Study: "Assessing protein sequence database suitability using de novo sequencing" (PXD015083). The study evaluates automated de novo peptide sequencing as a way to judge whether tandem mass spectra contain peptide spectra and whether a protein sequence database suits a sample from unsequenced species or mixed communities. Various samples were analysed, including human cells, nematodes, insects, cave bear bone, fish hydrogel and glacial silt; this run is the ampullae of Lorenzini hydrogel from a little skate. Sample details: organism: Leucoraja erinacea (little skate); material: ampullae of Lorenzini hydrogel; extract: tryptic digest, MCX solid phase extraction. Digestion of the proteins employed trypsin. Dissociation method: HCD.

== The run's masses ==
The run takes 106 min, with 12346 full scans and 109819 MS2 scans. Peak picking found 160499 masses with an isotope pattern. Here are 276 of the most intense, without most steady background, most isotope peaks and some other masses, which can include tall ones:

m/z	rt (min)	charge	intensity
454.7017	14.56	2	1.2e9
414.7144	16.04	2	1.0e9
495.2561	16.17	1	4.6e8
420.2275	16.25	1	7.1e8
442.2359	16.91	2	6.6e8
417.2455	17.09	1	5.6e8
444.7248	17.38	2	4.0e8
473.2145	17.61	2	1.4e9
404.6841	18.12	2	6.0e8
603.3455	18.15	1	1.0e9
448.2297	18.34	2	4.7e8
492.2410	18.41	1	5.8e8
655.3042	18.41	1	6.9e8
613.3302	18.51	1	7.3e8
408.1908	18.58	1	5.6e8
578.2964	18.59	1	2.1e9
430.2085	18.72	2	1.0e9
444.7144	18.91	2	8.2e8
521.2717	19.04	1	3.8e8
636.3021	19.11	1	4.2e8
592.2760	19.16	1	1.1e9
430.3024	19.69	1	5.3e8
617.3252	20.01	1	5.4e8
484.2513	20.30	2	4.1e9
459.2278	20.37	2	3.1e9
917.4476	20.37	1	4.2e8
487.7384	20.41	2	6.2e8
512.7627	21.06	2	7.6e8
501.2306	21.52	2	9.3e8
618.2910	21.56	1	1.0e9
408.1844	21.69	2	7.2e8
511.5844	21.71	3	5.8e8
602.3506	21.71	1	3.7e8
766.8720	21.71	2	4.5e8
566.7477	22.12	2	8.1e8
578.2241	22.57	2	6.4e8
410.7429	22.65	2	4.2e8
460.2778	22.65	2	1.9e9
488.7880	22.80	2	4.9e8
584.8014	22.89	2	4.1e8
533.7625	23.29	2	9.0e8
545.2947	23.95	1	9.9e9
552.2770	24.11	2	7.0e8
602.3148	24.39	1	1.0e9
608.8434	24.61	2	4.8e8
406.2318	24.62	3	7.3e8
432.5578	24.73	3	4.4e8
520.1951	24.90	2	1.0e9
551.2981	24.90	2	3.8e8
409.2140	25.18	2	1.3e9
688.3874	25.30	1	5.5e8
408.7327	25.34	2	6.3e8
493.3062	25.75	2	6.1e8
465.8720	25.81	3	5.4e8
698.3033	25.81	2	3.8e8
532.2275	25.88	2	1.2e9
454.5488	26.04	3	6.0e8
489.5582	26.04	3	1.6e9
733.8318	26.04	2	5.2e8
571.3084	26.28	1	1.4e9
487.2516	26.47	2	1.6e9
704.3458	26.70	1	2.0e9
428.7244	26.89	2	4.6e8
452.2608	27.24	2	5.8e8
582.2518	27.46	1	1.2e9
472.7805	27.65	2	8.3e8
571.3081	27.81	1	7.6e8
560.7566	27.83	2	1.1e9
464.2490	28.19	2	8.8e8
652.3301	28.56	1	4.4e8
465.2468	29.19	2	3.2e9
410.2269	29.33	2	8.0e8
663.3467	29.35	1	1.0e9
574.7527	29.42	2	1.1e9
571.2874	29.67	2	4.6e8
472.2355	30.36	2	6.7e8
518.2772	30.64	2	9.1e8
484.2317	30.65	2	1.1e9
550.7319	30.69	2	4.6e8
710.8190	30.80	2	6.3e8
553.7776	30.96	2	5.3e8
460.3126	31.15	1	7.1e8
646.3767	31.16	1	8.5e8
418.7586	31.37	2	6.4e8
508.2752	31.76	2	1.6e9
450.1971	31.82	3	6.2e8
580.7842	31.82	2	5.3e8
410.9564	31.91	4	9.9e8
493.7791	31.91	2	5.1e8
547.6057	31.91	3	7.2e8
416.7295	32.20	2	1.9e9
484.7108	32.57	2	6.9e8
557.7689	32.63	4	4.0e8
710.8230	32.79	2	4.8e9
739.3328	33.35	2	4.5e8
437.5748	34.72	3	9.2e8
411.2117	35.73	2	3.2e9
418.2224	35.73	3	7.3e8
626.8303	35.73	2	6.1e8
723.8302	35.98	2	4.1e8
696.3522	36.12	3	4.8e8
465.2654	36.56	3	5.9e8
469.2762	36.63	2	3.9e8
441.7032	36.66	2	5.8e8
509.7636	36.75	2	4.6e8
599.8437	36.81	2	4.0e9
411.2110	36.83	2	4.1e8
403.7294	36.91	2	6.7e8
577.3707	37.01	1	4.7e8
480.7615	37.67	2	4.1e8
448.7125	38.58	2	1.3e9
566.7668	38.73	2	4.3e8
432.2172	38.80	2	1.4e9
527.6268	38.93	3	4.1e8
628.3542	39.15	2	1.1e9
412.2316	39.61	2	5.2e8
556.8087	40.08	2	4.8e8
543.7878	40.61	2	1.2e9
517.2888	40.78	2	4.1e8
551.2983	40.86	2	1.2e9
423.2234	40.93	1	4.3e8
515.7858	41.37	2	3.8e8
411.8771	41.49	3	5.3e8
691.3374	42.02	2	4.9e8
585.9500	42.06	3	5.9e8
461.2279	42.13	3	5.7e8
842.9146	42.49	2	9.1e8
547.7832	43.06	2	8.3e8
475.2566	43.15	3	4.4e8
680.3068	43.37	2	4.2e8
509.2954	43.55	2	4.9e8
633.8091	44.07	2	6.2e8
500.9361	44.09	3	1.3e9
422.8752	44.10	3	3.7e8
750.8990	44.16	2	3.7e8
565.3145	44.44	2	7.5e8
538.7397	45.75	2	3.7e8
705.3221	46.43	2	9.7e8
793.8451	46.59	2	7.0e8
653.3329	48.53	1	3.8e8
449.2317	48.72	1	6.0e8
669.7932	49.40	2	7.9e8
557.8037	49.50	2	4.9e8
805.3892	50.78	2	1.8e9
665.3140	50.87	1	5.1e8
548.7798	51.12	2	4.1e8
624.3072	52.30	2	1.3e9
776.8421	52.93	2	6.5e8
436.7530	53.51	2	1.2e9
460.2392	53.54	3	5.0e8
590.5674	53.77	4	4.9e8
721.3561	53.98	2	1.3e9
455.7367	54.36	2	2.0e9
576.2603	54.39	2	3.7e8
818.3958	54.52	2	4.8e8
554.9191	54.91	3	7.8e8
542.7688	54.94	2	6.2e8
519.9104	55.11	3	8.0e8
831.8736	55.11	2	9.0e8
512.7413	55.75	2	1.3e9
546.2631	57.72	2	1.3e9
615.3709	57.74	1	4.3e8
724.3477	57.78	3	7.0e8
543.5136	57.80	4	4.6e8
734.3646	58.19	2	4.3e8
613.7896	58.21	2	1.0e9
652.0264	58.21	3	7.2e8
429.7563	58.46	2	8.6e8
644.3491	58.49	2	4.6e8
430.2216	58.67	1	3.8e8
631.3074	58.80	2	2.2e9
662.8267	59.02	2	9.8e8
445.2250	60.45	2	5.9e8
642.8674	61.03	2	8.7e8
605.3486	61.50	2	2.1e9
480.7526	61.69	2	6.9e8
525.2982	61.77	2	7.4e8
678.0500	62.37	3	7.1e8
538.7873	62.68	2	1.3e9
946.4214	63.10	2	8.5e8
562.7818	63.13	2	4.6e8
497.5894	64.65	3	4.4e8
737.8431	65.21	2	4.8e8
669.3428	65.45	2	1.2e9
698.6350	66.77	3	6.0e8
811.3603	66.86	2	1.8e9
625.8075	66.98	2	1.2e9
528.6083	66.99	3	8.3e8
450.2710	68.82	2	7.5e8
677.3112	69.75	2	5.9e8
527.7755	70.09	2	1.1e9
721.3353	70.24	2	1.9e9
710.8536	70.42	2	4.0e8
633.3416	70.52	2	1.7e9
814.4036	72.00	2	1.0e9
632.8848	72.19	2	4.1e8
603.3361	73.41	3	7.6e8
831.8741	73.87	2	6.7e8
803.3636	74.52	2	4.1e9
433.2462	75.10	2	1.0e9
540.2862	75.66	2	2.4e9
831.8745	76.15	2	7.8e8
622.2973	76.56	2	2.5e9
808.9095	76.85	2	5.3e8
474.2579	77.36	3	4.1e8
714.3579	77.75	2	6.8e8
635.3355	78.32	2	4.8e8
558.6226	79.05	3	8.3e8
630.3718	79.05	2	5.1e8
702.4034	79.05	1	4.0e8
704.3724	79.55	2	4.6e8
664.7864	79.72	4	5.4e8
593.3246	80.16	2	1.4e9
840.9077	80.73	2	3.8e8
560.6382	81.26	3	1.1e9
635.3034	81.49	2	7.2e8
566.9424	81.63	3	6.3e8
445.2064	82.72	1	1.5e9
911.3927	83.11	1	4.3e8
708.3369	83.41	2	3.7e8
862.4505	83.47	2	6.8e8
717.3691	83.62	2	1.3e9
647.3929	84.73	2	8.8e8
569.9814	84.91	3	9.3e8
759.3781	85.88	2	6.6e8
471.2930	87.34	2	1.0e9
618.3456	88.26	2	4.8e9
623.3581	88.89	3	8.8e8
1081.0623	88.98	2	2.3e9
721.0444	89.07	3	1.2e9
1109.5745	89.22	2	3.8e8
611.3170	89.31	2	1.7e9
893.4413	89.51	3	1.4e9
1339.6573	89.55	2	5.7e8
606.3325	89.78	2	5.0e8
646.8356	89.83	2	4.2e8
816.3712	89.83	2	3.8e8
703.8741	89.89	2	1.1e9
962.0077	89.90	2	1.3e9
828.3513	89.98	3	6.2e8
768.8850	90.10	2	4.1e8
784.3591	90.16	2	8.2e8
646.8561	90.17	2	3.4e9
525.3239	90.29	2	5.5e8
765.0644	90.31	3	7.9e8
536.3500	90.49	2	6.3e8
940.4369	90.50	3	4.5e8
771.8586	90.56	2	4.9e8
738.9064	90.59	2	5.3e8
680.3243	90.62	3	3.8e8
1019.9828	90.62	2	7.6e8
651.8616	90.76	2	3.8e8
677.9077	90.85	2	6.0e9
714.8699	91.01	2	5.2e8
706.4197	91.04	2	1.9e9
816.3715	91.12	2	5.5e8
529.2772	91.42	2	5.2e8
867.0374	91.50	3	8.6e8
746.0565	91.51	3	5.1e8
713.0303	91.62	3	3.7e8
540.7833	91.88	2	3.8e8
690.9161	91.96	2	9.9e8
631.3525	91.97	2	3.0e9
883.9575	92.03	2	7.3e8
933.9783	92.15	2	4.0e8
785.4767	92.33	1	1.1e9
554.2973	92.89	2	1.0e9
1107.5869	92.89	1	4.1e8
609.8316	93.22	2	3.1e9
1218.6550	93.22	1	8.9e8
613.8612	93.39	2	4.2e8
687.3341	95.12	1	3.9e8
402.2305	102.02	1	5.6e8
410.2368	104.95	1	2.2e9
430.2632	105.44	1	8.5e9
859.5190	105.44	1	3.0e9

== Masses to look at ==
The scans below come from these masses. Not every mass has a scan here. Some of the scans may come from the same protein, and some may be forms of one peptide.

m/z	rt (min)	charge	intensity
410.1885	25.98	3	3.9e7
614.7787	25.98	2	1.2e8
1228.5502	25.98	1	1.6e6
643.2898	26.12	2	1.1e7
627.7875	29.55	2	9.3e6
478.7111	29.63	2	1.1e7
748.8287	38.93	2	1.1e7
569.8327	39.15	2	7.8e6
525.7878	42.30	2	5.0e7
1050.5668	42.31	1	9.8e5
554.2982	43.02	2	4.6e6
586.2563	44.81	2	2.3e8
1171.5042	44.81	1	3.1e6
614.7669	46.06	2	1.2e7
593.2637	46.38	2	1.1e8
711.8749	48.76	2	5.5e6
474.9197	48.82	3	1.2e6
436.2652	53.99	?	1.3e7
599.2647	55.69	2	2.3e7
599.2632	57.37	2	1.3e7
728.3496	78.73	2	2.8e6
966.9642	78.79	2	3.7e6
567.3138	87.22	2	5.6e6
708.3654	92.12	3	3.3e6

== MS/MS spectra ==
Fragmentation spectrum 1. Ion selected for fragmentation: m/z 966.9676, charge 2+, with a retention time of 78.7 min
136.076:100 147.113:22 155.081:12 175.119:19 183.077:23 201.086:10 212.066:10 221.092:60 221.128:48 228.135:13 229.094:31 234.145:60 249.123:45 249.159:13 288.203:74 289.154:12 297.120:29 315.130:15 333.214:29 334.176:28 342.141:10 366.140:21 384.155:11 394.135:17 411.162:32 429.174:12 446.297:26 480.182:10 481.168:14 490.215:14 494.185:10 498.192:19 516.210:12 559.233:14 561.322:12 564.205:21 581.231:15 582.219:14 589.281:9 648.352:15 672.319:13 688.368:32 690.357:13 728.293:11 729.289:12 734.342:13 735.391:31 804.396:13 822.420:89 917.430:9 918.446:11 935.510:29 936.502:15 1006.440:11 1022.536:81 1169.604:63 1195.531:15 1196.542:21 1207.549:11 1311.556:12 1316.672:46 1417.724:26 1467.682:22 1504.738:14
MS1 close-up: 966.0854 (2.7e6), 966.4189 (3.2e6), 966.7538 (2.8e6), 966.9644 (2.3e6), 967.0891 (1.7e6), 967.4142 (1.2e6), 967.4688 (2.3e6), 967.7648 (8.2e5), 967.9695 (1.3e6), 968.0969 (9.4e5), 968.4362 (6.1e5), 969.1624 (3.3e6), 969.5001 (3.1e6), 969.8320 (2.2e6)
Labelled peaks: 147.11: y1, 234.15: y2, 333.21: y3, 446.30: y4, 561.32: y5, 648.35: y6, 735.39: y7, 822.42: y8, 935.51: y9, 1022.54: y10, 1169.60: y11, 1316.67: y12, 1417.72: y13, 1504.74: y14, 201.09: b2, 315.13: b3, 429.17: b4, 516.21: b5, 183.08: b2-18, 297.12: b3-18, 411.16: b4-18, 498.19: b5-18, 221.13: int. TF-28, 229.09: int. NN, 249.12: int. TF
Sequence: EANNSTFFSISSSDLVSK
Confidence: very high
Competing matches: none close

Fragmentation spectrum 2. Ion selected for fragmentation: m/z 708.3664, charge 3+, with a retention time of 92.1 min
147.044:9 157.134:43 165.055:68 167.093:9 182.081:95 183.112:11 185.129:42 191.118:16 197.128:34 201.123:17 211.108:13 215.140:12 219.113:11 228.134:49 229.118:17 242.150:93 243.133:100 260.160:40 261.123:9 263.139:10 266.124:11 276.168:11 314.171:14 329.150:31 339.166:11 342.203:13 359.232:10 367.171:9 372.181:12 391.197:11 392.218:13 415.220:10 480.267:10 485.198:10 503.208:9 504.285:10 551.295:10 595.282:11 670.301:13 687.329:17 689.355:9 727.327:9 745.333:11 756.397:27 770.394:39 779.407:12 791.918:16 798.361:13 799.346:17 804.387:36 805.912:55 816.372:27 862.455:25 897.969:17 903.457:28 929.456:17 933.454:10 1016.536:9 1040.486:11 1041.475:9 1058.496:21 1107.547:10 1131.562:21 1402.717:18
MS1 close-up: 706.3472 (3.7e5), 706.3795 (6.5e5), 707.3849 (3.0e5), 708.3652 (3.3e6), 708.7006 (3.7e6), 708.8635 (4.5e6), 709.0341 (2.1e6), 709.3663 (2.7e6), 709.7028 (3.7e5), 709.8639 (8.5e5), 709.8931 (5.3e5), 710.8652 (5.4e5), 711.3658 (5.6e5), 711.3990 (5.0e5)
Labelled peaks: 182.08: y1, 1107.55: y10, 276.17: b2, 391.20: b3, 504.29: b4, 689.36: b6, 804.39: b7, 903.46: b8, 1016.54: b9, 1131.56: b10
Sequence: KFDLGQDVIDFTGHALALY
Confidence: very high
Competing matches: none close

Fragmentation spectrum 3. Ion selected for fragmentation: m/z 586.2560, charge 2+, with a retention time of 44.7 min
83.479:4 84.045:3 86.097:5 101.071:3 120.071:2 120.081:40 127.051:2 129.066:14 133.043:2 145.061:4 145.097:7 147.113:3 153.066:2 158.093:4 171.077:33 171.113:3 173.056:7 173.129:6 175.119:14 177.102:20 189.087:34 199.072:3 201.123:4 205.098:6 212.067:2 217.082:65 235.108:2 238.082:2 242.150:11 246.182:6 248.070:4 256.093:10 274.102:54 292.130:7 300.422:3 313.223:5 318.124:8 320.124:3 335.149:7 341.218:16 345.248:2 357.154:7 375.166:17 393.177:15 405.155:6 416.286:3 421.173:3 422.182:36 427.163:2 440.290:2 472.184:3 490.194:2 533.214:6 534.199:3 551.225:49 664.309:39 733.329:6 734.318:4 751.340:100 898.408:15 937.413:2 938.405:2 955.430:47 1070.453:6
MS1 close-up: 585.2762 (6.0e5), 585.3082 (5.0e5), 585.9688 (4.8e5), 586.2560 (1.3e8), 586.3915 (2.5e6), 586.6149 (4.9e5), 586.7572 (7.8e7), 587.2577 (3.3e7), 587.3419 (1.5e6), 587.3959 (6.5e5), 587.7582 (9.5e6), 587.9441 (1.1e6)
Labelled peaks: 175.12: y1, 335.15: y2, 551.23: y4, 664.31: y5, 751.34: y6, 898.41: y7, 955.43: y8, 1070.45: y9, 217.08: b2, 274.10: b3, 421.17: b4, 158.09: y1-17, 318.12: y2-17, 533.21: y4-18, 534.20: y4-17, 733.33: y6-18, 734.32: y6-17, 937.41: y8-18, 938.41: y8-17, 199.07: b2-18, 256.09: b3-18, 490.19: b5-18, 189.09: a2, 393.18: a4, 145.06: int. DG-28, 173.06: int. DG, 173.13: int. SL-28, 177.10: int. GF-28, 201.12: int. SL, 205.10: int. GF, 235.11: int. FS, 292.13: int. GFS, 320.12: int. DGF, 86.10: immonium L/I, 120.08: immonium F, 133.04: immonium C(cam)
Sequence: TDGFSLDTC(+57.02)R
Confidence: very high
Competing matches: none close

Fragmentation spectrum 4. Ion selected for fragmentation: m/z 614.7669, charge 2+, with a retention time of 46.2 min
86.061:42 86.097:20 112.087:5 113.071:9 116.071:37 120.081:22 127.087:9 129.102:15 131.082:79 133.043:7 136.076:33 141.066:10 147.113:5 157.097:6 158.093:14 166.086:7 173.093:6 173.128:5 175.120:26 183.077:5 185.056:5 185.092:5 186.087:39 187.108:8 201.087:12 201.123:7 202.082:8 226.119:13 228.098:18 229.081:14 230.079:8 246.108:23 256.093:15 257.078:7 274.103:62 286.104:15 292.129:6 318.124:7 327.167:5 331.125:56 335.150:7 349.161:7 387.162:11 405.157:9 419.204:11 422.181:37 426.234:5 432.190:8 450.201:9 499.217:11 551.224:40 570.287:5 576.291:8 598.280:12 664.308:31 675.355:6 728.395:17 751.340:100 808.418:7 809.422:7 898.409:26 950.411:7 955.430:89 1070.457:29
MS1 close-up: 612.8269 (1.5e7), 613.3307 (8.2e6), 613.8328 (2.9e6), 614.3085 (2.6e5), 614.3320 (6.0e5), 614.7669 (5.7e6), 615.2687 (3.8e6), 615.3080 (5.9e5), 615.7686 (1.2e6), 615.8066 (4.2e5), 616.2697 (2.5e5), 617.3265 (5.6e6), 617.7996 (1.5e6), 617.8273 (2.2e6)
Compared with scan 3, the neutral mass is about 57.02 Da heavier. The peaks in common include scan 3's y1, y2, y4, y5, y6, y7, y8 and y9. Moved by the same mass: that scan's b2 to 274.10, b3 to 331.13.
Labelled peaks: 175.12: y1, 335.15: y2, 551.22: y4, 664.31: y5, 751.34: y6, 898.41: y7, 955.43: y8, 1070.46: y9, 274.10: b2, 331.13: b3, 158.09: y1-17, 318.12: y2-17, 256.09: b2-18, 131.08: a1, 246.11: a2, 173.13: int. SL-28, 201.12: int. SL, 292.13: int. GFS, 86.10: immonium L/I, 112.09: immonium R-17, 120.08: immonium F, 133.04: immonium C(cam)
Sequence: (+57.02)-TDGFSLDTC(+57.02)R
Confidence: high
Competing matches: none close

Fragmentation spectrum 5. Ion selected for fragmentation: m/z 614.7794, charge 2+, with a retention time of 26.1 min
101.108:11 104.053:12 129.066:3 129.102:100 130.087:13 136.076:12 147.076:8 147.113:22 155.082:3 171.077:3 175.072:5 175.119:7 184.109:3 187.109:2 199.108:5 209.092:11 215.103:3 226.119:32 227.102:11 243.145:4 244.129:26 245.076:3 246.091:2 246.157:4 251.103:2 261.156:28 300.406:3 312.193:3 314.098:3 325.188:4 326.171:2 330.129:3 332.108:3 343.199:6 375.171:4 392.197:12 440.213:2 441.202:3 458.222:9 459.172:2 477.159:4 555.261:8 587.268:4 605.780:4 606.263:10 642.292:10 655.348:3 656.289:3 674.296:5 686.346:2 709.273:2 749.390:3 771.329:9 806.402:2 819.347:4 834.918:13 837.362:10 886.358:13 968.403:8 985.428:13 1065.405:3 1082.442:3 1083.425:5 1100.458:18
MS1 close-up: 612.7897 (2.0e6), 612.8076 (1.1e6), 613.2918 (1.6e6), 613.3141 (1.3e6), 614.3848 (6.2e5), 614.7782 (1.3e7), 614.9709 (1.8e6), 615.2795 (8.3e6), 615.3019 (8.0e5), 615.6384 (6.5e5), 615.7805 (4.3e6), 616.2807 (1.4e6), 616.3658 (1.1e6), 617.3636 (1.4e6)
Labelled peaks: 147.11: y1, 261.16: y2, 642.29: y5, 771.33: y6, 886.36: y7, 985.43: y8, 1100.46: y9, 244.13: b2, 343.20: b3, 458.22: b4, 587.27: b5, 968.40: b8, 1082.44: b9, 129.10: y1-18, 130.09: y1-17, 243.15: y2-18, 1083.43: y9-17, 226.12: b2-18, 227.10: b2-17, 325.19: b3-18, 326.17: b3-17, 440.21: b4-18, 441.20: b4-17, 101.11: a1, 605.78: prec-18^2, 606.26: prec-17^2, 187.11: int. DV-28, 215.10: int. DV, 245.08: int. DE, 330.13: int. DVD, 459.17: int. DVDE, 104.05: immonium M, 136.08: immonium Y
Sequence: KDVDEAYM(+15.99)NK
Confidence: very high
Competing matches: none close

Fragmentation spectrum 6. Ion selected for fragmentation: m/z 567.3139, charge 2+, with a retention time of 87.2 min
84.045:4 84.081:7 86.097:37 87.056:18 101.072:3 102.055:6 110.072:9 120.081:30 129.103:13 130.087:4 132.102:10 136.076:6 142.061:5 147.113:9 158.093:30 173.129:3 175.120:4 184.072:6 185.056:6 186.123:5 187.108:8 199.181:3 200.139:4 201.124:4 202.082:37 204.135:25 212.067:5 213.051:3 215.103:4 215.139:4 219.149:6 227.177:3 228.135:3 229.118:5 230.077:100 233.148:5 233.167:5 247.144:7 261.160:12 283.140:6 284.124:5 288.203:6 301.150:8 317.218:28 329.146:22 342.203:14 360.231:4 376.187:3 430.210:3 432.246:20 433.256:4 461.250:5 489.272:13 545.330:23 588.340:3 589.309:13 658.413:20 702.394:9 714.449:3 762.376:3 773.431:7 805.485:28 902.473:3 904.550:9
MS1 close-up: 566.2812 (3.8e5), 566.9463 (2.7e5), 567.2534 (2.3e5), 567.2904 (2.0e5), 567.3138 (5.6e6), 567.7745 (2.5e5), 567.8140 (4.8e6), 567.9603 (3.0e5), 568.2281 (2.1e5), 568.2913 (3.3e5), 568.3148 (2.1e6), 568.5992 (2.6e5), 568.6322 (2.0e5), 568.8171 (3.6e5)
Labelled peaks: 147.11: y1, 204.14: y2, 317.22: y3, 432.25: y4, 545.33: y5, 658.41: y6, 805.49: y7, 904.55: y8, 230.08: b2, 329.15: b3, 129.10: y1-18, 130.09: y1-17, 186.12: y2-18, 187.11: y2-17, 212.07: b2-18, 87.06: a1, 202.08: a2, 301.15: a3, 199.18: int. LL-28, 201.12: int. LD-28, 215.10: int. DV, 219.15: int. VF-28, 227.18: int. LL, 229.12: int. LD, 233.17: int. FL-28, 247.14: int. VF, 261.16: int. FL, 342.20: int. LLD, 360.23: int. VFL, 489.27: int. FLLD, 84.08: immonium K-17, 86.10: immonium L/I, 120.08: immonium F
Sequence: (+57.02)-GDVFLLDLGK
Confidence: very low
Competing matches: (+57.02)-GDVFILDLGK, very low
These differ only by I and L, which have the same mass.

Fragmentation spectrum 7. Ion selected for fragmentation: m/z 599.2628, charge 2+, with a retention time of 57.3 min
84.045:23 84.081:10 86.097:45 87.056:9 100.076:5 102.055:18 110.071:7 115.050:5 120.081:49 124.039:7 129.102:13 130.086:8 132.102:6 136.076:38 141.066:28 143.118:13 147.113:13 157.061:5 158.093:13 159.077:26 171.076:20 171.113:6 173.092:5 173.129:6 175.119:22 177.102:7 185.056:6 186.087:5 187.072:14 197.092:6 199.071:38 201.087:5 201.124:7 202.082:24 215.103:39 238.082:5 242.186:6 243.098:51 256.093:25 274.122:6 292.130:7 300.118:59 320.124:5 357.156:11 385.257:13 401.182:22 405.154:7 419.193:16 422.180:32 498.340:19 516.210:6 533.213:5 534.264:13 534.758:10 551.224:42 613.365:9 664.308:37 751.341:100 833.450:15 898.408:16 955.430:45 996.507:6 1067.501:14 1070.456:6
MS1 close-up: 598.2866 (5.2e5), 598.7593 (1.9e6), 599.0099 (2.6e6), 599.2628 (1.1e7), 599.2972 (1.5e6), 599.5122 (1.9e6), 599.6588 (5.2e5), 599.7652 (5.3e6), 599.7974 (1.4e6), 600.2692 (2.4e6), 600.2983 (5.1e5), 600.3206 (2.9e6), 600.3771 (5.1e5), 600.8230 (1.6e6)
Relative to scan 3, the neutral mass is about 26.01 Da heavier. Shared peaks include that scan's y1, y4, y5, y6, y7, y8 and y9. Shifted by that mass: scan 3's b2 to 243.10, b3 to 300.12.
Labelled peaks: 175.12: y1, 551.22: y4, 664.31: y5, 751.34: y6, 898.41: y7, 955.43: y8, 1070.46: y9, 243.10: b2, 300.12: b3, 158.09: y1-17, 533.21: y4-18, 516.21: b5-18, 100.08: a1, 215.10: a2, 173.13: int. SL-28, 201.12: int. SL, 292.13: int. GFS, 320.12: int. DGF, 86.10: immonium L/I, 120.08: immonium F
Sequence: (+26.02)-TDGFSLDTC(+57.02)R
Confidence: high
Competing matches: none close

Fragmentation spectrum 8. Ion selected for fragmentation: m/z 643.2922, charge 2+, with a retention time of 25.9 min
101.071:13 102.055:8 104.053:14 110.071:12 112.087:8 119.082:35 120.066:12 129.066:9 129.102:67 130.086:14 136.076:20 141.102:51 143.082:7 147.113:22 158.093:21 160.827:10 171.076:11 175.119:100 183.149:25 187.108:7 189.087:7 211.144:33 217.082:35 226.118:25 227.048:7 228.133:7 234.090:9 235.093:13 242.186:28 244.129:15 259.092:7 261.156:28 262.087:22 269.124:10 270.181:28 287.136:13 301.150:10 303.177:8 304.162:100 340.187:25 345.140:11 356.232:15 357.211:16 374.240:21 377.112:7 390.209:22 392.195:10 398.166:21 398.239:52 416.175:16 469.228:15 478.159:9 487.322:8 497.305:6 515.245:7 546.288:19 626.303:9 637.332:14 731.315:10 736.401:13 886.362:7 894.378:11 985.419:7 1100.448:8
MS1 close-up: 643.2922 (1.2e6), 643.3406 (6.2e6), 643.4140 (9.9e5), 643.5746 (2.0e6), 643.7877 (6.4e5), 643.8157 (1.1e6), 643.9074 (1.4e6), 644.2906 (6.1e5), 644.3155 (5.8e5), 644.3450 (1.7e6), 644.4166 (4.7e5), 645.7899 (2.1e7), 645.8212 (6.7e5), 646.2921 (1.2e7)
Labelled peaks: 147.11: y1, 261.16: y2, 886.36: y7, 985.42: y8, 1100.45: y9, 301.15: b2, 515.25: b4, 129.10: y1-18, 130.09: y1-17, 244.13: y2-17, 102.06: immonium E, 104.05: immonium M, 136.08: immonium Y
Sequence: (+57.02)-KDVDEAYM(+15.99)NK
Confidence: low
Competing matches: none close

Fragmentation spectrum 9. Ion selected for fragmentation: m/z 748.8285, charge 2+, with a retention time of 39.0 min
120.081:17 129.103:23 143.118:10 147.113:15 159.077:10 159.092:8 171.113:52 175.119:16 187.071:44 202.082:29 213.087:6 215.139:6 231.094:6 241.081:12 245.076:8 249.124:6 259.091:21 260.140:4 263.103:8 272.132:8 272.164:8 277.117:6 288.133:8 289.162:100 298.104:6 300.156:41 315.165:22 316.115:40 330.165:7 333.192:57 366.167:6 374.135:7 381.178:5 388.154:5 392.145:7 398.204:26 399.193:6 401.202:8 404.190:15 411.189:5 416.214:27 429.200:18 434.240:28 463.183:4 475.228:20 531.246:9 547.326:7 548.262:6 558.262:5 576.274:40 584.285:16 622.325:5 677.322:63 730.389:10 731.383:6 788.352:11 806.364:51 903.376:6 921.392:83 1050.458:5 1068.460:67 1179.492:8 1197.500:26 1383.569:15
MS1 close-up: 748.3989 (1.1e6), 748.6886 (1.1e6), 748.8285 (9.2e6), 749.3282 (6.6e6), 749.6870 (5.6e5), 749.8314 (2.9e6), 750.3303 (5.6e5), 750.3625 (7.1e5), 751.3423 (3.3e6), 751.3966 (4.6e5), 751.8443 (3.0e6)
Labelled peaks: 175.12: y1, 289.16: y2, 404.19: y3, 475.23: y4, 677.32: y6, 806.36: y7, 1068.46: y9, 1197.50: y10, 1383.57: y12, 171.11: b2, 300.16: b3, 429.20: b4, 921.39: b8, 272.13: y2-17, 788.35: y7-18, 1050.46: y9-18, 1179.49: y10-18, 411.19: b4-18, 558.26: b5-18, 903.38: b8-18, 143.12: a2, 272.16: a3, 401.20: a4, 159.08: int. GE-28, 187.07: int. GE, 241.08: int. EE-18, 245.08: int. DE, 249.12: int. EF-28, 259.09: int. EE, 263.10: int. FD, 277.12: int. EF, 298.10: int. GEE-18, 316.12: int. GEE, 374.14: int. EFD-18, 392.15: int. EFD, 463.18: int. GEEF, 120.08: immonium F
Sequence: LGEEFDETTADNR
Confidence: very high
Competing matches: none close

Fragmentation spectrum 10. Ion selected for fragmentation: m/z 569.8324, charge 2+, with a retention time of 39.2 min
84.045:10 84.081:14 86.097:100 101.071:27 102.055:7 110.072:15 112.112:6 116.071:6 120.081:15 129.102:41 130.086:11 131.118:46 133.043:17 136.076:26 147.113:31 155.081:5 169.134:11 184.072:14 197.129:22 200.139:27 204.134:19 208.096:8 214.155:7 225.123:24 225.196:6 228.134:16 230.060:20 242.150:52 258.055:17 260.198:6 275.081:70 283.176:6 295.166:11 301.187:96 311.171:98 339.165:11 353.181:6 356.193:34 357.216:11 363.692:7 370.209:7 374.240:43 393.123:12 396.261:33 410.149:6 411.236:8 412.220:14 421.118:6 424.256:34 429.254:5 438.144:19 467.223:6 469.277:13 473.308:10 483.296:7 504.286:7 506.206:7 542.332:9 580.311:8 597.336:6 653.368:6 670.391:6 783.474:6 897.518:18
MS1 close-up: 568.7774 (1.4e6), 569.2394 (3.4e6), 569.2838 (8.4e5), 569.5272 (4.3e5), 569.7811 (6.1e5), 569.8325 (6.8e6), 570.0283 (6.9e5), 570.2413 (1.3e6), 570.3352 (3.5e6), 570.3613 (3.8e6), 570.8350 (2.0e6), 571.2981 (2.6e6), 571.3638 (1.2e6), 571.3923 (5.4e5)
Labelled peaks: 147.11: y1, 260.20: y2, 374.24: y3, 542.33: y5, 670.39: y6, 783.47: y7, 897.52: y8, 242.15: b2, 356.19: b3, 469.28: b4, 597.34: b5, 129.10: y1-18, 130.09: y1-17, 357.22: y3-17, 653.37: y6-17, 225.12: b2-17, 339.17: b3-17, 580.31: b5-17, 101.07: a1, 214.16: a2, 84.05: immonium Q-17, 84.08: immonium K-17, 86.10: immonium L/I
Sequence: QINLQPANLK
Confidence: moderate
Competing matches: none close

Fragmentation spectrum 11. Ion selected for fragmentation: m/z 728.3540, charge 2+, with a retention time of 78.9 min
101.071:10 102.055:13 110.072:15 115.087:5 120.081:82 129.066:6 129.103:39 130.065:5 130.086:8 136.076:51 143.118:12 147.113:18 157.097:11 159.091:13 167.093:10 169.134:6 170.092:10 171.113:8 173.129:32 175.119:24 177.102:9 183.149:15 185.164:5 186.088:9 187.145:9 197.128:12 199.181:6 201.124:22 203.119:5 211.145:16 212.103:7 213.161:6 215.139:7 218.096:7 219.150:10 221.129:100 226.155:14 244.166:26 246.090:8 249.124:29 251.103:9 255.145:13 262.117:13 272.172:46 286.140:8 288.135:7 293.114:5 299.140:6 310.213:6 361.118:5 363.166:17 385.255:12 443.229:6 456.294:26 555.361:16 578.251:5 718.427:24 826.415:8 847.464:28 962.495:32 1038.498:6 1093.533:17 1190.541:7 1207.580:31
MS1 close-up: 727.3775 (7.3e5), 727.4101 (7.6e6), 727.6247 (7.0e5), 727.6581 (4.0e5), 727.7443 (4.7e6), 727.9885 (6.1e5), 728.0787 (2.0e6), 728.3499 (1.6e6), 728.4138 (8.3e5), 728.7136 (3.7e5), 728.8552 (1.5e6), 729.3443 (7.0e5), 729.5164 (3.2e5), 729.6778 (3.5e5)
Labelled peaks: 175.12: y1, 272.17: y2, 385.26: y3, 456.29: y4, 555.36: y5, 718.43: y6, 847.46: y7, 962.50: y8, 1093.53: y9, 1207.58: y10, 249.12: b2, 363.17: b3, 255.15: y2-17, 221.13: a2, 143.12: int. VA-28, 171.11: int. VA, 183.15: int. LP-28, 211.15: int. LP, 218.10: int. NM-28, 246.09: int. NM, 262.12: int. FN, 293.11: int. EY, 361.12: int. NMD, 102.06: immonium E, 120.08: immonium F, 136.08: immonium Y
Sequence: TFNMDEYVALPR
Confidence: very high
Competing matches: none close

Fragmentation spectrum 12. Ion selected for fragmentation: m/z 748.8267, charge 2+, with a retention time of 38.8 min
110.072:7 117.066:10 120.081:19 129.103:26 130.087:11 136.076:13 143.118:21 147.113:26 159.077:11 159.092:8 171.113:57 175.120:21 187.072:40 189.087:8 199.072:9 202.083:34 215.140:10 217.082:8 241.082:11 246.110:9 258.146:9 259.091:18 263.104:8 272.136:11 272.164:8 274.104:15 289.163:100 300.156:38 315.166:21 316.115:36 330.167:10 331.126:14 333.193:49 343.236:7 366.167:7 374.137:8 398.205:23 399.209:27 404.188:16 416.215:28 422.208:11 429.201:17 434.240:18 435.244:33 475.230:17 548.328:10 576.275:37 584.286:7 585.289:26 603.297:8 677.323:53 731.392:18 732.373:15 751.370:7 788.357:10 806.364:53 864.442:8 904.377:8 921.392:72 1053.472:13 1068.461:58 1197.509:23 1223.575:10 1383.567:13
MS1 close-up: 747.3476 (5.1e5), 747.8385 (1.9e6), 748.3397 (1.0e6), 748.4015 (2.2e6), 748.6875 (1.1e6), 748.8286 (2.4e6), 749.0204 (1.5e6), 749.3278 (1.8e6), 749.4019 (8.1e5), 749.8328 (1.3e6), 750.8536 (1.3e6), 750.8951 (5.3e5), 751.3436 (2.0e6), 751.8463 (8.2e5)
The same precursor as scan 9 and at about the same time. Recurring here: scan 9's y2, y3, y4, y6, y7, y9, y10 and y12.
Labelled peaks: 175.12: y1, 289.16: y2, 404.19: y3, 475.23: y4, 677.32: y6, 806.36: y7, 1068.46: y9, 1197.51: y10, 1383.57: y12, 171.11: b2, 300.16: b3, 429.20: b4, 576.28: b5, 921.39: b8, 272.14: y2-17, 788.36: y7-18, 904.38: y8-17, 143.12: a2, 272.16: a3, 159.08: int. GE-28, 187.07: int. GE, 241.08: int. EE-18, 259.09: int. EE, 263.10: int. FD, 316.12: int. GEE, 120.08: immonium F
Sequence: LGEEFDETTADNR
Confidence: very high
Competing matches: none close

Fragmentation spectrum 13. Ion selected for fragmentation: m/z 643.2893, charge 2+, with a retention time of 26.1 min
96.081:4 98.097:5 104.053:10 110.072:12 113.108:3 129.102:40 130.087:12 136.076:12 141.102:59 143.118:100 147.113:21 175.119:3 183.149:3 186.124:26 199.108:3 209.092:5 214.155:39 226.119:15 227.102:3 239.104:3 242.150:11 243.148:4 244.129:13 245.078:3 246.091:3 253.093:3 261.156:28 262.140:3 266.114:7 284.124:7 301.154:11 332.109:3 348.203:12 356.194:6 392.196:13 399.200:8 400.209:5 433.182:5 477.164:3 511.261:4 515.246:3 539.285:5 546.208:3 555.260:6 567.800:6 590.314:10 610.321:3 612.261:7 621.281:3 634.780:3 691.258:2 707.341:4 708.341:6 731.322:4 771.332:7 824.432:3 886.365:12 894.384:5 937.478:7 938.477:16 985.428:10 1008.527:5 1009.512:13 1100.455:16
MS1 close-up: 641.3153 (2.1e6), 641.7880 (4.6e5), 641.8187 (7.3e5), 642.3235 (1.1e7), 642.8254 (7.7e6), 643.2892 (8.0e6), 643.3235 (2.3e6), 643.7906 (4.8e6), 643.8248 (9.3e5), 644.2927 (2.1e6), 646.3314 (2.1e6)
Against scan 5, the neutral mass is about 57.02 Da heavier. Shared peaks include scan 5's y1, y2, y6, y7, y8 and y9. Shifted by that mass: scan 5's b2 to 301.15, b4 to 515.25.
Labelled peaks: 147.11: y1, 261.16: y2, 771.33: y6, 886.37: y7, 985.43: y8, 1100.46: y9, 186.12: b1, 301.15: b2, 515.25: b4, 129.10: y1-18, 130.09: y1-17, 244.13: y2-17, 284.12: b2-17, 634.78: prec-17^2, 104.05: immonium M, 136.08: immonium Y
Sequence: (+57.02)-KDVDEAYM(+15.99)NK
Confidence: high
Competing matches: none close

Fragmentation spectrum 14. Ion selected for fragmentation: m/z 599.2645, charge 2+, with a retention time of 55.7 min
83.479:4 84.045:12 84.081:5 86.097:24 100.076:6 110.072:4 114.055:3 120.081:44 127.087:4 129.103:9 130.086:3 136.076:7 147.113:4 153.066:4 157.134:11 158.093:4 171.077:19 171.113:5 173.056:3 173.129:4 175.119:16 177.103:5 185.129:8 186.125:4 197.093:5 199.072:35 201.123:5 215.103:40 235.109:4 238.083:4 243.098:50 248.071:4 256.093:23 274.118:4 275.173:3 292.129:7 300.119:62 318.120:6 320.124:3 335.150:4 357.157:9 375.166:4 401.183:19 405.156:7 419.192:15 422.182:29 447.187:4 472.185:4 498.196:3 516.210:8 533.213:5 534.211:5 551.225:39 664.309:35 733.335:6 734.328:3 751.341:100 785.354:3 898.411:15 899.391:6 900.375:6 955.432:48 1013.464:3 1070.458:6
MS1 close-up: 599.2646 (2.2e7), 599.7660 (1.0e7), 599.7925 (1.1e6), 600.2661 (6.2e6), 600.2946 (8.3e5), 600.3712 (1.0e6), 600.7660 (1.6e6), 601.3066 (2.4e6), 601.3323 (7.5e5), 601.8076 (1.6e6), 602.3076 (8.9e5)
The same precursor as scan 7, but 2 min earlier. The peaks in common include that scan's b3, y1, y4, y5, y6, y7, y8 and y9.
Labelled peaks: 175.12: y1, 335.15: y2, 551.23: y4, 664.31: y5, 751.34: y6, 898.41: y7, 955.43: y8, 1070.46: y9, 243.10: b2, 300.12: b3, 447.19: b4, 158.09: y1-17, 318.12: y2-17, 533.21: y4-18, 733.34: y6-18, 516.21: b5-18, 100.08: a1, 215.10: a2, 419.19: a4, 173.06: int. DG, 173.13: int. SL-28, 201.12: int. SL, 235.11: int. FS, 274.12: int. GFS-18, 292.13: int. GFS, 320.12: int. DGF, 86.10: immonium L/I, 120.08: immonium F
Sequence: (+26.02)-TDGFSLDTC(+57.02)R
Confidence: high
Competing matches: none close

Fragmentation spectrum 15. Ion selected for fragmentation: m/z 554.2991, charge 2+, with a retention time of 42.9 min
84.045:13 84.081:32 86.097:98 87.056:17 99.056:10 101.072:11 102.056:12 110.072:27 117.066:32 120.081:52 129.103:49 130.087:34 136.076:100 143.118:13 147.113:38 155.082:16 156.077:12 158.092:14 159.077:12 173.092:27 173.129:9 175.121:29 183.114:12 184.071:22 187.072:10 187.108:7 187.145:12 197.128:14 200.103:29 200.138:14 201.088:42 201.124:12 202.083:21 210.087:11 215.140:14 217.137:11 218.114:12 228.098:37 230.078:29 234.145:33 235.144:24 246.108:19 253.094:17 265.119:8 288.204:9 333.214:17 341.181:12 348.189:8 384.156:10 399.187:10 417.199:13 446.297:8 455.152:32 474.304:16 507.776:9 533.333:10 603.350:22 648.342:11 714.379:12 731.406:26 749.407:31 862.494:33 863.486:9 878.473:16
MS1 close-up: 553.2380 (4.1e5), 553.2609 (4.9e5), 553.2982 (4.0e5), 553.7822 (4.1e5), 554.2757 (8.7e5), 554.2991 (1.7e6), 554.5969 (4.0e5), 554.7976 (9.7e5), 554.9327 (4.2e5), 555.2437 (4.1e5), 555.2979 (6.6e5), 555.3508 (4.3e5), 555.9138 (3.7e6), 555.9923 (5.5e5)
Labelled peaks: 147.11: y1, 234.15: y2, 333.21: y3, 446.30: y4, 533.33: y5, 749.41: y7, 862.49: y8, 246.11: b2, 129.10: y1-18, 130.09: y1-17, 731.41: y7-18, 228.10: b2-18, 341.18: b3-18, 117.07: a1, 218.11: a2, 417.20: int. LTDS, 84.08: immonium K-17, 86.10: immonium L/I
Sequence: (+57.02)-STLTDSLVSK
Confidence: moderate
Competing matches: none close

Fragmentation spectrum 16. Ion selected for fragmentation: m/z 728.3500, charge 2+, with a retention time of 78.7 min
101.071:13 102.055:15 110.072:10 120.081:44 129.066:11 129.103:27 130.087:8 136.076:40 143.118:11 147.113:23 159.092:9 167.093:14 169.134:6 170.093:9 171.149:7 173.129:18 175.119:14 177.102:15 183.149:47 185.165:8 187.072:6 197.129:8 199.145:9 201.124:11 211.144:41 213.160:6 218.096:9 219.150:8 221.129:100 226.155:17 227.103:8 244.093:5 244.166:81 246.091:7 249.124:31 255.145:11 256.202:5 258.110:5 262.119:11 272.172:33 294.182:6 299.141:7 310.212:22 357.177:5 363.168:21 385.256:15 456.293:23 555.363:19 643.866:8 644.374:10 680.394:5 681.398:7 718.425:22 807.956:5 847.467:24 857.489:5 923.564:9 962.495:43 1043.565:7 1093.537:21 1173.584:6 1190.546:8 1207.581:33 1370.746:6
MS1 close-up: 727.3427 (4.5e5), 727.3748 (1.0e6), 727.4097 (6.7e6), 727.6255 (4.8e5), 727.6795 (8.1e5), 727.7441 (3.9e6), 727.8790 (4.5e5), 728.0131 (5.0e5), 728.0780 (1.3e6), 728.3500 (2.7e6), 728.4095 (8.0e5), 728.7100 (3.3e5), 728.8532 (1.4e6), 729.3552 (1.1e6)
Same precursor as scan 11 and at about the same time. Recurring here: scan 11's y3, y4, y5, y6, y7, y8, y9 and y10.
Labelled peaks: 175.12: y1, 272.17: y2, 385.26: y3, 456.29: y4, 555.36: y5, 718.43: y6, 847.47: y7, 962.50: y8, 1093.54: y9, 1207.58: y10, 249.12: b2, 363.17: b3, 255.15: y2-17, 1190.55: y10-17, 221.13: a2, 183.15: int. LP-28, 211.14: int. LP, 218.10: int. NM-28, 246.09: int. NM, 262.12: int. FN, 102.06: immonium E, 120.08: immonium F, 136.08: immonium Y
Sequence: TFNMDEYVALPR
Confidence: very high
Competing matches: none close

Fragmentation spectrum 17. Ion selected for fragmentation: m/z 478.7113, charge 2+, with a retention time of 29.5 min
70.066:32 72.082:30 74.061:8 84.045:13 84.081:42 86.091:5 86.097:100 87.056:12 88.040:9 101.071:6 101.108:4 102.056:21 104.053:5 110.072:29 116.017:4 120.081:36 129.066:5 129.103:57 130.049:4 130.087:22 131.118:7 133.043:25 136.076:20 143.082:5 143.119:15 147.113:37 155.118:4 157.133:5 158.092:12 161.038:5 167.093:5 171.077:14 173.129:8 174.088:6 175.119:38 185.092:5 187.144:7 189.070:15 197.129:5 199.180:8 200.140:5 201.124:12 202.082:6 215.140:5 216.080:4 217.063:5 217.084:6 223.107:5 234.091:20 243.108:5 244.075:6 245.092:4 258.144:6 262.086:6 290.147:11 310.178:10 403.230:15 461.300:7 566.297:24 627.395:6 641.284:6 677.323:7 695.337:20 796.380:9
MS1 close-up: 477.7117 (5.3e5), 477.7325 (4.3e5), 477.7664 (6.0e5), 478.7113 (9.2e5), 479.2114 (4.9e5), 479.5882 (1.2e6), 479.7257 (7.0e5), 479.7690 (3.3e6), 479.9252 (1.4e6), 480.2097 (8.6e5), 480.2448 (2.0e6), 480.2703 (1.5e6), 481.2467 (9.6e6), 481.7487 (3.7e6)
Labelled peaks: 175.12: y1, 290.15: y2, 403.23: y3, 566.30: y4, 695.34: y5, 796.38: y6, 262.09: b2, 158.09: y1-17, 677.32: y5-18, 244.08: b2-18, 133.04: a1, 234.09: a2, 74.06: immonium T, 84.05: immonium E-18, 86.10: immonium L/I, 88.04: immonium D, 102.06: immonium E, 136.08: immonium Y
Sequence: C(+57.02)TEYLDR
Confidence: very high
Competing matches: none close

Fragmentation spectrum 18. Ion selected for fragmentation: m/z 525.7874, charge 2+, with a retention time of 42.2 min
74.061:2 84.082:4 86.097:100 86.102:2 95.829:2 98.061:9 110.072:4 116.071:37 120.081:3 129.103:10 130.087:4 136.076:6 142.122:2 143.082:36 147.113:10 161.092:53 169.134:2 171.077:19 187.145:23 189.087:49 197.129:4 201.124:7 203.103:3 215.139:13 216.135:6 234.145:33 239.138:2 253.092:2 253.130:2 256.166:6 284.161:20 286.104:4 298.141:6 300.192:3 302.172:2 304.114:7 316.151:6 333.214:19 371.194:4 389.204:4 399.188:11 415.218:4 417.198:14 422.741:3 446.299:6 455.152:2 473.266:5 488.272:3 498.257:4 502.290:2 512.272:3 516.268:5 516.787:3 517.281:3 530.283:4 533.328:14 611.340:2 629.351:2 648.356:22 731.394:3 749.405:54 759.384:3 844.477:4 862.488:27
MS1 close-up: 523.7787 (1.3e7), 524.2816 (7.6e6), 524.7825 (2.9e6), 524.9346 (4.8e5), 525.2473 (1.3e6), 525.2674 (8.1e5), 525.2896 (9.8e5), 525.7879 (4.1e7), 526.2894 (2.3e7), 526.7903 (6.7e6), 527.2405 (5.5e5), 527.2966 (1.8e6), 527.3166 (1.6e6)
Labelled peaks: 147.11: y1, 234.15: y2, 333.21: y3, 446.30: y4, 533.33: y5, 648.36: y6, 749.41: y7, 862.49: y8, 189.09: b2, 302.17: b3, 129.10: y1-18, 130.09: y1-17, 216.14: y2-18, 731.39: y7-18, 844.48: y8-18, 422.74: y8-18^2, 473.27: y9-18^2, 171.08: b2-18, 284.16: b3-18, 161.09: a2, 516.79: prec-18^2, 187.15: int. TL-28, 197.13: int. TL-18, 201.12: int. SL, 215.14: int. TL, 286.10: int. TDS-18, 298.14: int. DSL-18, 300.19: int. SLV, 304.11: int. TDS, 316.15: int. DSL, 415.22: int. DSLV, 417.20: int. LTDS, 74.06: immonium T, 84.08: immonium K-17, 86.10: immonium L/I
Sequence: STLTDSLVSK
Confidence: very high
Competing matches: none close

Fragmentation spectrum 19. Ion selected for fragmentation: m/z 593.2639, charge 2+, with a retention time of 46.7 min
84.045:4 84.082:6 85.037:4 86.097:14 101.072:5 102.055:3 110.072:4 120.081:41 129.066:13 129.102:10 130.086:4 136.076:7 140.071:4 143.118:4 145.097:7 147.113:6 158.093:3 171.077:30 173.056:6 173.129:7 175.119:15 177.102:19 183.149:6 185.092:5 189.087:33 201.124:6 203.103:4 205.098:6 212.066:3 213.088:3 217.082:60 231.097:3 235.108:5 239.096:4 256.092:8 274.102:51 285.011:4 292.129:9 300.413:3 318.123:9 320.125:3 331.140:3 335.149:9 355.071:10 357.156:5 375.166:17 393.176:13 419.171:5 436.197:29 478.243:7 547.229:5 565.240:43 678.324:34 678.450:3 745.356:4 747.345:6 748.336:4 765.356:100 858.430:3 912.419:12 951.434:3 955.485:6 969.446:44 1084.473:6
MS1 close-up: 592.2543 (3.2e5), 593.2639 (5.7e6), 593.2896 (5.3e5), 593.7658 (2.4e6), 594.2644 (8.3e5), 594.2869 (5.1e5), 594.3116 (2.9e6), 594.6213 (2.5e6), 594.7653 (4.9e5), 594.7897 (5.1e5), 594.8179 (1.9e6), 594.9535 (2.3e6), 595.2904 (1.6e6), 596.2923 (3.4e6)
Labelled peaks: none made
Sequence: unidentified

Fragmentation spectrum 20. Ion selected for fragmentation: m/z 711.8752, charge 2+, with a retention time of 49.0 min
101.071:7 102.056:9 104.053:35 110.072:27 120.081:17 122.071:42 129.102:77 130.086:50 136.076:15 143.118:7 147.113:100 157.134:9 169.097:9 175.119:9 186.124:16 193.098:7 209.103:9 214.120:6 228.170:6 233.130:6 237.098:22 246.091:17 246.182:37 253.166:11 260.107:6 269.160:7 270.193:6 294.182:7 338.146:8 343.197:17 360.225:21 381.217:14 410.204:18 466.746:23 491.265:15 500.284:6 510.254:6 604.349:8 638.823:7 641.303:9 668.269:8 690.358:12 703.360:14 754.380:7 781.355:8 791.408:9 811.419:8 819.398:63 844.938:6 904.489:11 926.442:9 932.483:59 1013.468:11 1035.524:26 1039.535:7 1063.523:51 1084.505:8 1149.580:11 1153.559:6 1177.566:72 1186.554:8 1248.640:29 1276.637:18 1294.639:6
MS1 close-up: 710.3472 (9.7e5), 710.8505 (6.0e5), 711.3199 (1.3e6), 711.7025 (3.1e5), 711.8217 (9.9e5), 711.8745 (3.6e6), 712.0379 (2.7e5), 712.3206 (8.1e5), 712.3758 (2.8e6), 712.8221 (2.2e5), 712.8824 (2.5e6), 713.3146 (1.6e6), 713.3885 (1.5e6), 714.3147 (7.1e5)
Labelled peaks: 147.11: y1, 246.18: y2, 360.23: y3, 491.27: y4, 604.35: y5, 1153.56: y9, 270.19: b2, 690.36: b5, 819.40: b6, 410.20: b6^2, 932.48: b7, 466.75: b7^2, 1063.52: b8, 1177.57: b9, 1276.64: b10, 638.82: b10^2, 129.10: y1-18, 130.09: y1-17, 228.17: y2-18, 343.20: y3-17, 253.17: b2-17, 791.41: a6, 904.49: a7, 1035.52: a8, 1149.58: a9, 1248.64: a10, 703.36: prec-17^2, 186.12: int. NV-28, 214.12: int. NV, 246.09: int. MN, 101.07: immonium Q, 102.06: immonium E, 104.05: immonium M, 136.08: immonium Y
Sequence: LREYQELMNVK
Confidence: very high
Competing matches: none close

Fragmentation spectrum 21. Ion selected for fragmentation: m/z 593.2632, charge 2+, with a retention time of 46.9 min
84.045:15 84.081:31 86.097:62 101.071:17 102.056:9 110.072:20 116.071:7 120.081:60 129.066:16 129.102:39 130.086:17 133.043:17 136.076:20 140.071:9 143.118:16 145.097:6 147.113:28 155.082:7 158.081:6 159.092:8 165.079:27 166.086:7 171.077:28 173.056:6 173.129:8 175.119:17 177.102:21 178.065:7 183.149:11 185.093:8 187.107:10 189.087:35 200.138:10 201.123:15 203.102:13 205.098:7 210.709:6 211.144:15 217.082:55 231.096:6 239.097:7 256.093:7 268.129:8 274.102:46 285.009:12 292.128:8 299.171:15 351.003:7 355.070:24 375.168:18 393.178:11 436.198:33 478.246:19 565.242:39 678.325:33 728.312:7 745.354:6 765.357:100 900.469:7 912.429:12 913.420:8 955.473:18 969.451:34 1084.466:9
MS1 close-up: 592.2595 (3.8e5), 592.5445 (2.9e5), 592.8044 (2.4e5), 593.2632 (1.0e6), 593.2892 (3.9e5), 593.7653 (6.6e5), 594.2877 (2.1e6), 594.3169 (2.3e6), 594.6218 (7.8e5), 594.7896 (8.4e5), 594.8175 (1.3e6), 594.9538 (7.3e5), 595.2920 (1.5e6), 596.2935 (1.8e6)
Labelled peaks: none made
Sequence: unknown

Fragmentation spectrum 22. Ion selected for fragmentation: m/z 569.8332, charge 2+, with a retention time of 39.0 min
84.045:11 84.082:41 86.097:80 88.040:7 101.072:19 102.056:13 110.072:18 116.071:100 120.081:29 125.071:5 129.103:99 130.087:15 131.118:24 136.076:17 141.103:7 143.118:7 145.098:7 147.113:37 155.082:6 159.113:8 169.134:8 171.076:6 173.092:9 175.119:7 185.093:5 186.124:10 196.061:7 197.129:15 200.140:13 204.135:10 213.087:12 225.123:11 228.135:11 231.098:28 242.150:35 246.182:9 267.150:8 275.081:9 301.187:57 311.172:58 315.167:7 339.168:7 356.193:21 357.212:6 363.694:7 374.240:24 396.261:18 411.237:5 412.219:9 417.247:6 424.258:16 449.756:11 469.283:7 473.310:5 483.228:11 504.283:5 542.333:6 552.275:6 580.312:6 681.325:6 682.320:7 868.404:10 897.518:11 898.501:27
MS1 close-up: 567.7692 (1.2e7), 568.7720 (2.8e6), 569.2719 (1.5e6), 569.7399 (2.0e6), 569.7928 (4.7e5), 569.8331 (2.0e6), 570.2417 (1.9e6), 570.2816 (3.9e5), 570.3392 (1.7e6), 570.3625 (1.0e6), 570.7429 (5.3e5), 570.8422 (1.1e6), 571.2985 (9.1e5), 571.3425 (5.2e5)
Labelled peaks: 147.11: y1, 374.24: y3, 542.33: y5, 897.52: y8, 242.15: b2, 356.19: b3, 469.28: b4, 129.10: y1-18, 130.09: y1-17, 357.21: y3-17, 225.12: b2-17, 339.17: b3-17, 580.31: b5-17, 101.07: a1, 84.05: immonium Q-17, 84.08: immonium K-17, 86.10: immonium L/I
Sequence: QINLQPANLK
Confidence: moderate
Competing matches: QNILQPANLK, very low
The peaks leave doubt about the order of one residue pair.

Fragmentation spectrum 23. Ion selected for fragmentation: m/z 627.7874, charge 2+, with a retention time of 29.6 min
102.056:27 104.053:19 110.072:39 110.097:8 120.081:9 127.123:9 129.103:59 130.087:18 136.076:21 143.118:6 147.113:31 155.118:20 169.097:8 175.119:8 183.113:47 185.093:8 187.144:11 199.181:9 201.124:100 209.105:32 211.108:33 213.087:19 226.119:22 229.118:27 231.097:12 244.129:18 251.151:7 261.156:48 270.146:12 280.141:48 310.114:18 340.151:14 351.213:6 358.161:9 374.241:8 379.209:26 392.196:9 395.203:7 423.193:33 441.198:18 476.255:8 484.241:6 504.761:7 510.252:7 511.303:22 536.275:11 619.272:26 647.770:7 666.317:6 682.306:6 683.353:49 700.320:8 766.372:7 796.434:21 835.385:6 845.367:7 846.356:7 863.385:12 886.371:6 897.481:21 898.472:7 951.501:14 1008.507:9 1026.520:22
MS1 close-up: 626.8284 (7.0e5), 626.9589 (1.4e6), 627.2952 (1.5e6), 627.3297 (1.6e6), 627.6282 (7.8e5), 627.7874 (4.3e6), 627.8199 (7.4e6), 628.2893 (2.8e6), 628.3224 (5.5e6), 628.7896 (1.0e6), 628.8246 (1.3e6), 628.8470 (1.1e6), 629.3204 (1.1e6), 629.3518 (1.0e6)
Compared with scan 5, the neutral mass is about 26.02 Da heavier. The peaks in common include scan 5's y1, y2 and y7. Shifted by that mass: scan 5's b2 to 270.15, b4 to 484.24.
Labelled peaks: 147.11: y1, 261.16: y2, 886.37: y7, 155.12: b1, 270.15: b2, 484.24: b4, 129.10: y1-18, 130.09: y1-17, 244.13: y2-17, 666.32: b6-18, 127.12: a1, 619.27: prec-17^2, 102.06: immonium E, 104.05: immonium M, 136.08: immonium Y
Sequence: (+26.02)-KDVDEAYM(+15.99)NK
Confidence: moderate
Competing matches: none close

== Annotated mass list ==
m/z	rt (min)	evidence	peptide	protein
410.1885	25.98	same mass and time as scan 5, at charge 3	KDVDEAYM(+15.99)NK	KRT8 (or a close relative)
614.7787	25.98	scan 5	KDVDEAYM(+15.99)NK	KRT8 (or a close relative)
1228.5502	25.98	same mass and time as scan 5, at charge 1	KDVDEAYM(+15.99)NK	KRT8 (or a close relative)
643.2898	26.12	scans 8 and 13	(+57.02)-KDVDEAYM(+15.99)NK	KRT8 (or a close relative)
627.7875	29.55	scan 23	(+26.02)-KDVDEAYM(+15.99)NK (uncertain)	KRT8 (or a close relative), if the peptide is right
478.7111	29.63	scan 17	C(+57.02)TEYLDR	VPS4B
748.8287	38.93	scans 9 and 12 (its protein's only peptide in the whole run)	LGEEFDETTADNR	FABP9 (rests on one peptide)
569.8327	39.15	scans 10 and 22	QINLQPANLK (uncertain)	-
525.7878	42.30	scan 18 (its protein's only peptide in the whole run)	STLTDSLVSK	eef-2 (rests on one peptide)
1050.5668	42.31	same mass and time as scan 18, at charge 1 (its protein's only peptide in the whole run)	STLTDSLVSK	eef-2 (rests on one peptide)
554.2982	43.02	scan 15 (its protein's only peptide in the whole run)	(+57.02)-STLTDSLVSK (uncertain)	eef-2, if the peptide is right (rests on one peptide)
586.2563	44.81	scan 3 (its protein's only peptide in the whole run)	TDGFSLDTC(+57.02)R	CAPNS2 (rests on one peptide)
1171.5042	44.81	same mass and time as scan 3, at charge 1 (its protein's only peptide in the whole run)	TDGFSLDTC(+57.02)R	CAPNS2 (rests on one peptide)
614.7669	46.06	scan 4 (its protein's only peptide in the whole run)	(+57.02)-TDGFSLDTC(+57.02)R	CAPNS2 (rests on one peptide)
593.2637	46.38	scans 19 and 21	no label	-
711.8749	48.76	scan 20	LREYQELMNVK	KRT8 (or a close relative)
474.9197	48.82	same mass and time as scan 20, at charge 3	LREYQELMNVK	KRT8 (or a close relative)
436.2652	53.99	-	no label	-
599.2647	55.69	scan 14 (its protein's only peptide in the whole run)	(+26.02)-TDGFSLDTC(+57.02)R	CAPNS2 (rests on one peptide)
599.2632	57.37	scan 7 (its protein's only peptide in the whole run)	(+26.02)-TDGFSLDTC(+57.02)R	CAPNS2 (rests on one peptide)
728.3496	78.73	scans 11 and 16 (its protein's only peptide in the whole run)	TFNMDEYVALPR	Glucosamine-6-phosphate isomerase (A0A3Q0J4B7) (rests on one peptide)
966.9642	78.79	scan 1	EANNSTFFSISSSDLVSK	VPS4B
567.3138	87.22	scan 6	(+57.02)-GDVFLLDLGK (only a guess)	VIL1 (or a close relative), if the peptide is right
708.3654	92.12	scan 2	KFDLGQDVIDFTGHALALY	GDI1 (or a close relative)

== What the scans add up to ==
- Scans 1 and 17: 2 peptides of Vacuolar protein sorting-associated protein 4B (VPS4B, O75351, Homo sapiens). These scans cover residues 62-68 and 190-207 of its 444 residues.
- Scans 5, 13 and 20: 2 peptides of Keratin, type II cytoskeletal 8 (KRT8, P05787, Homo sapiens). These scans cover residues 198-207 and 371-381 of its 483 residues. Scans 8 and 23 may belong here too.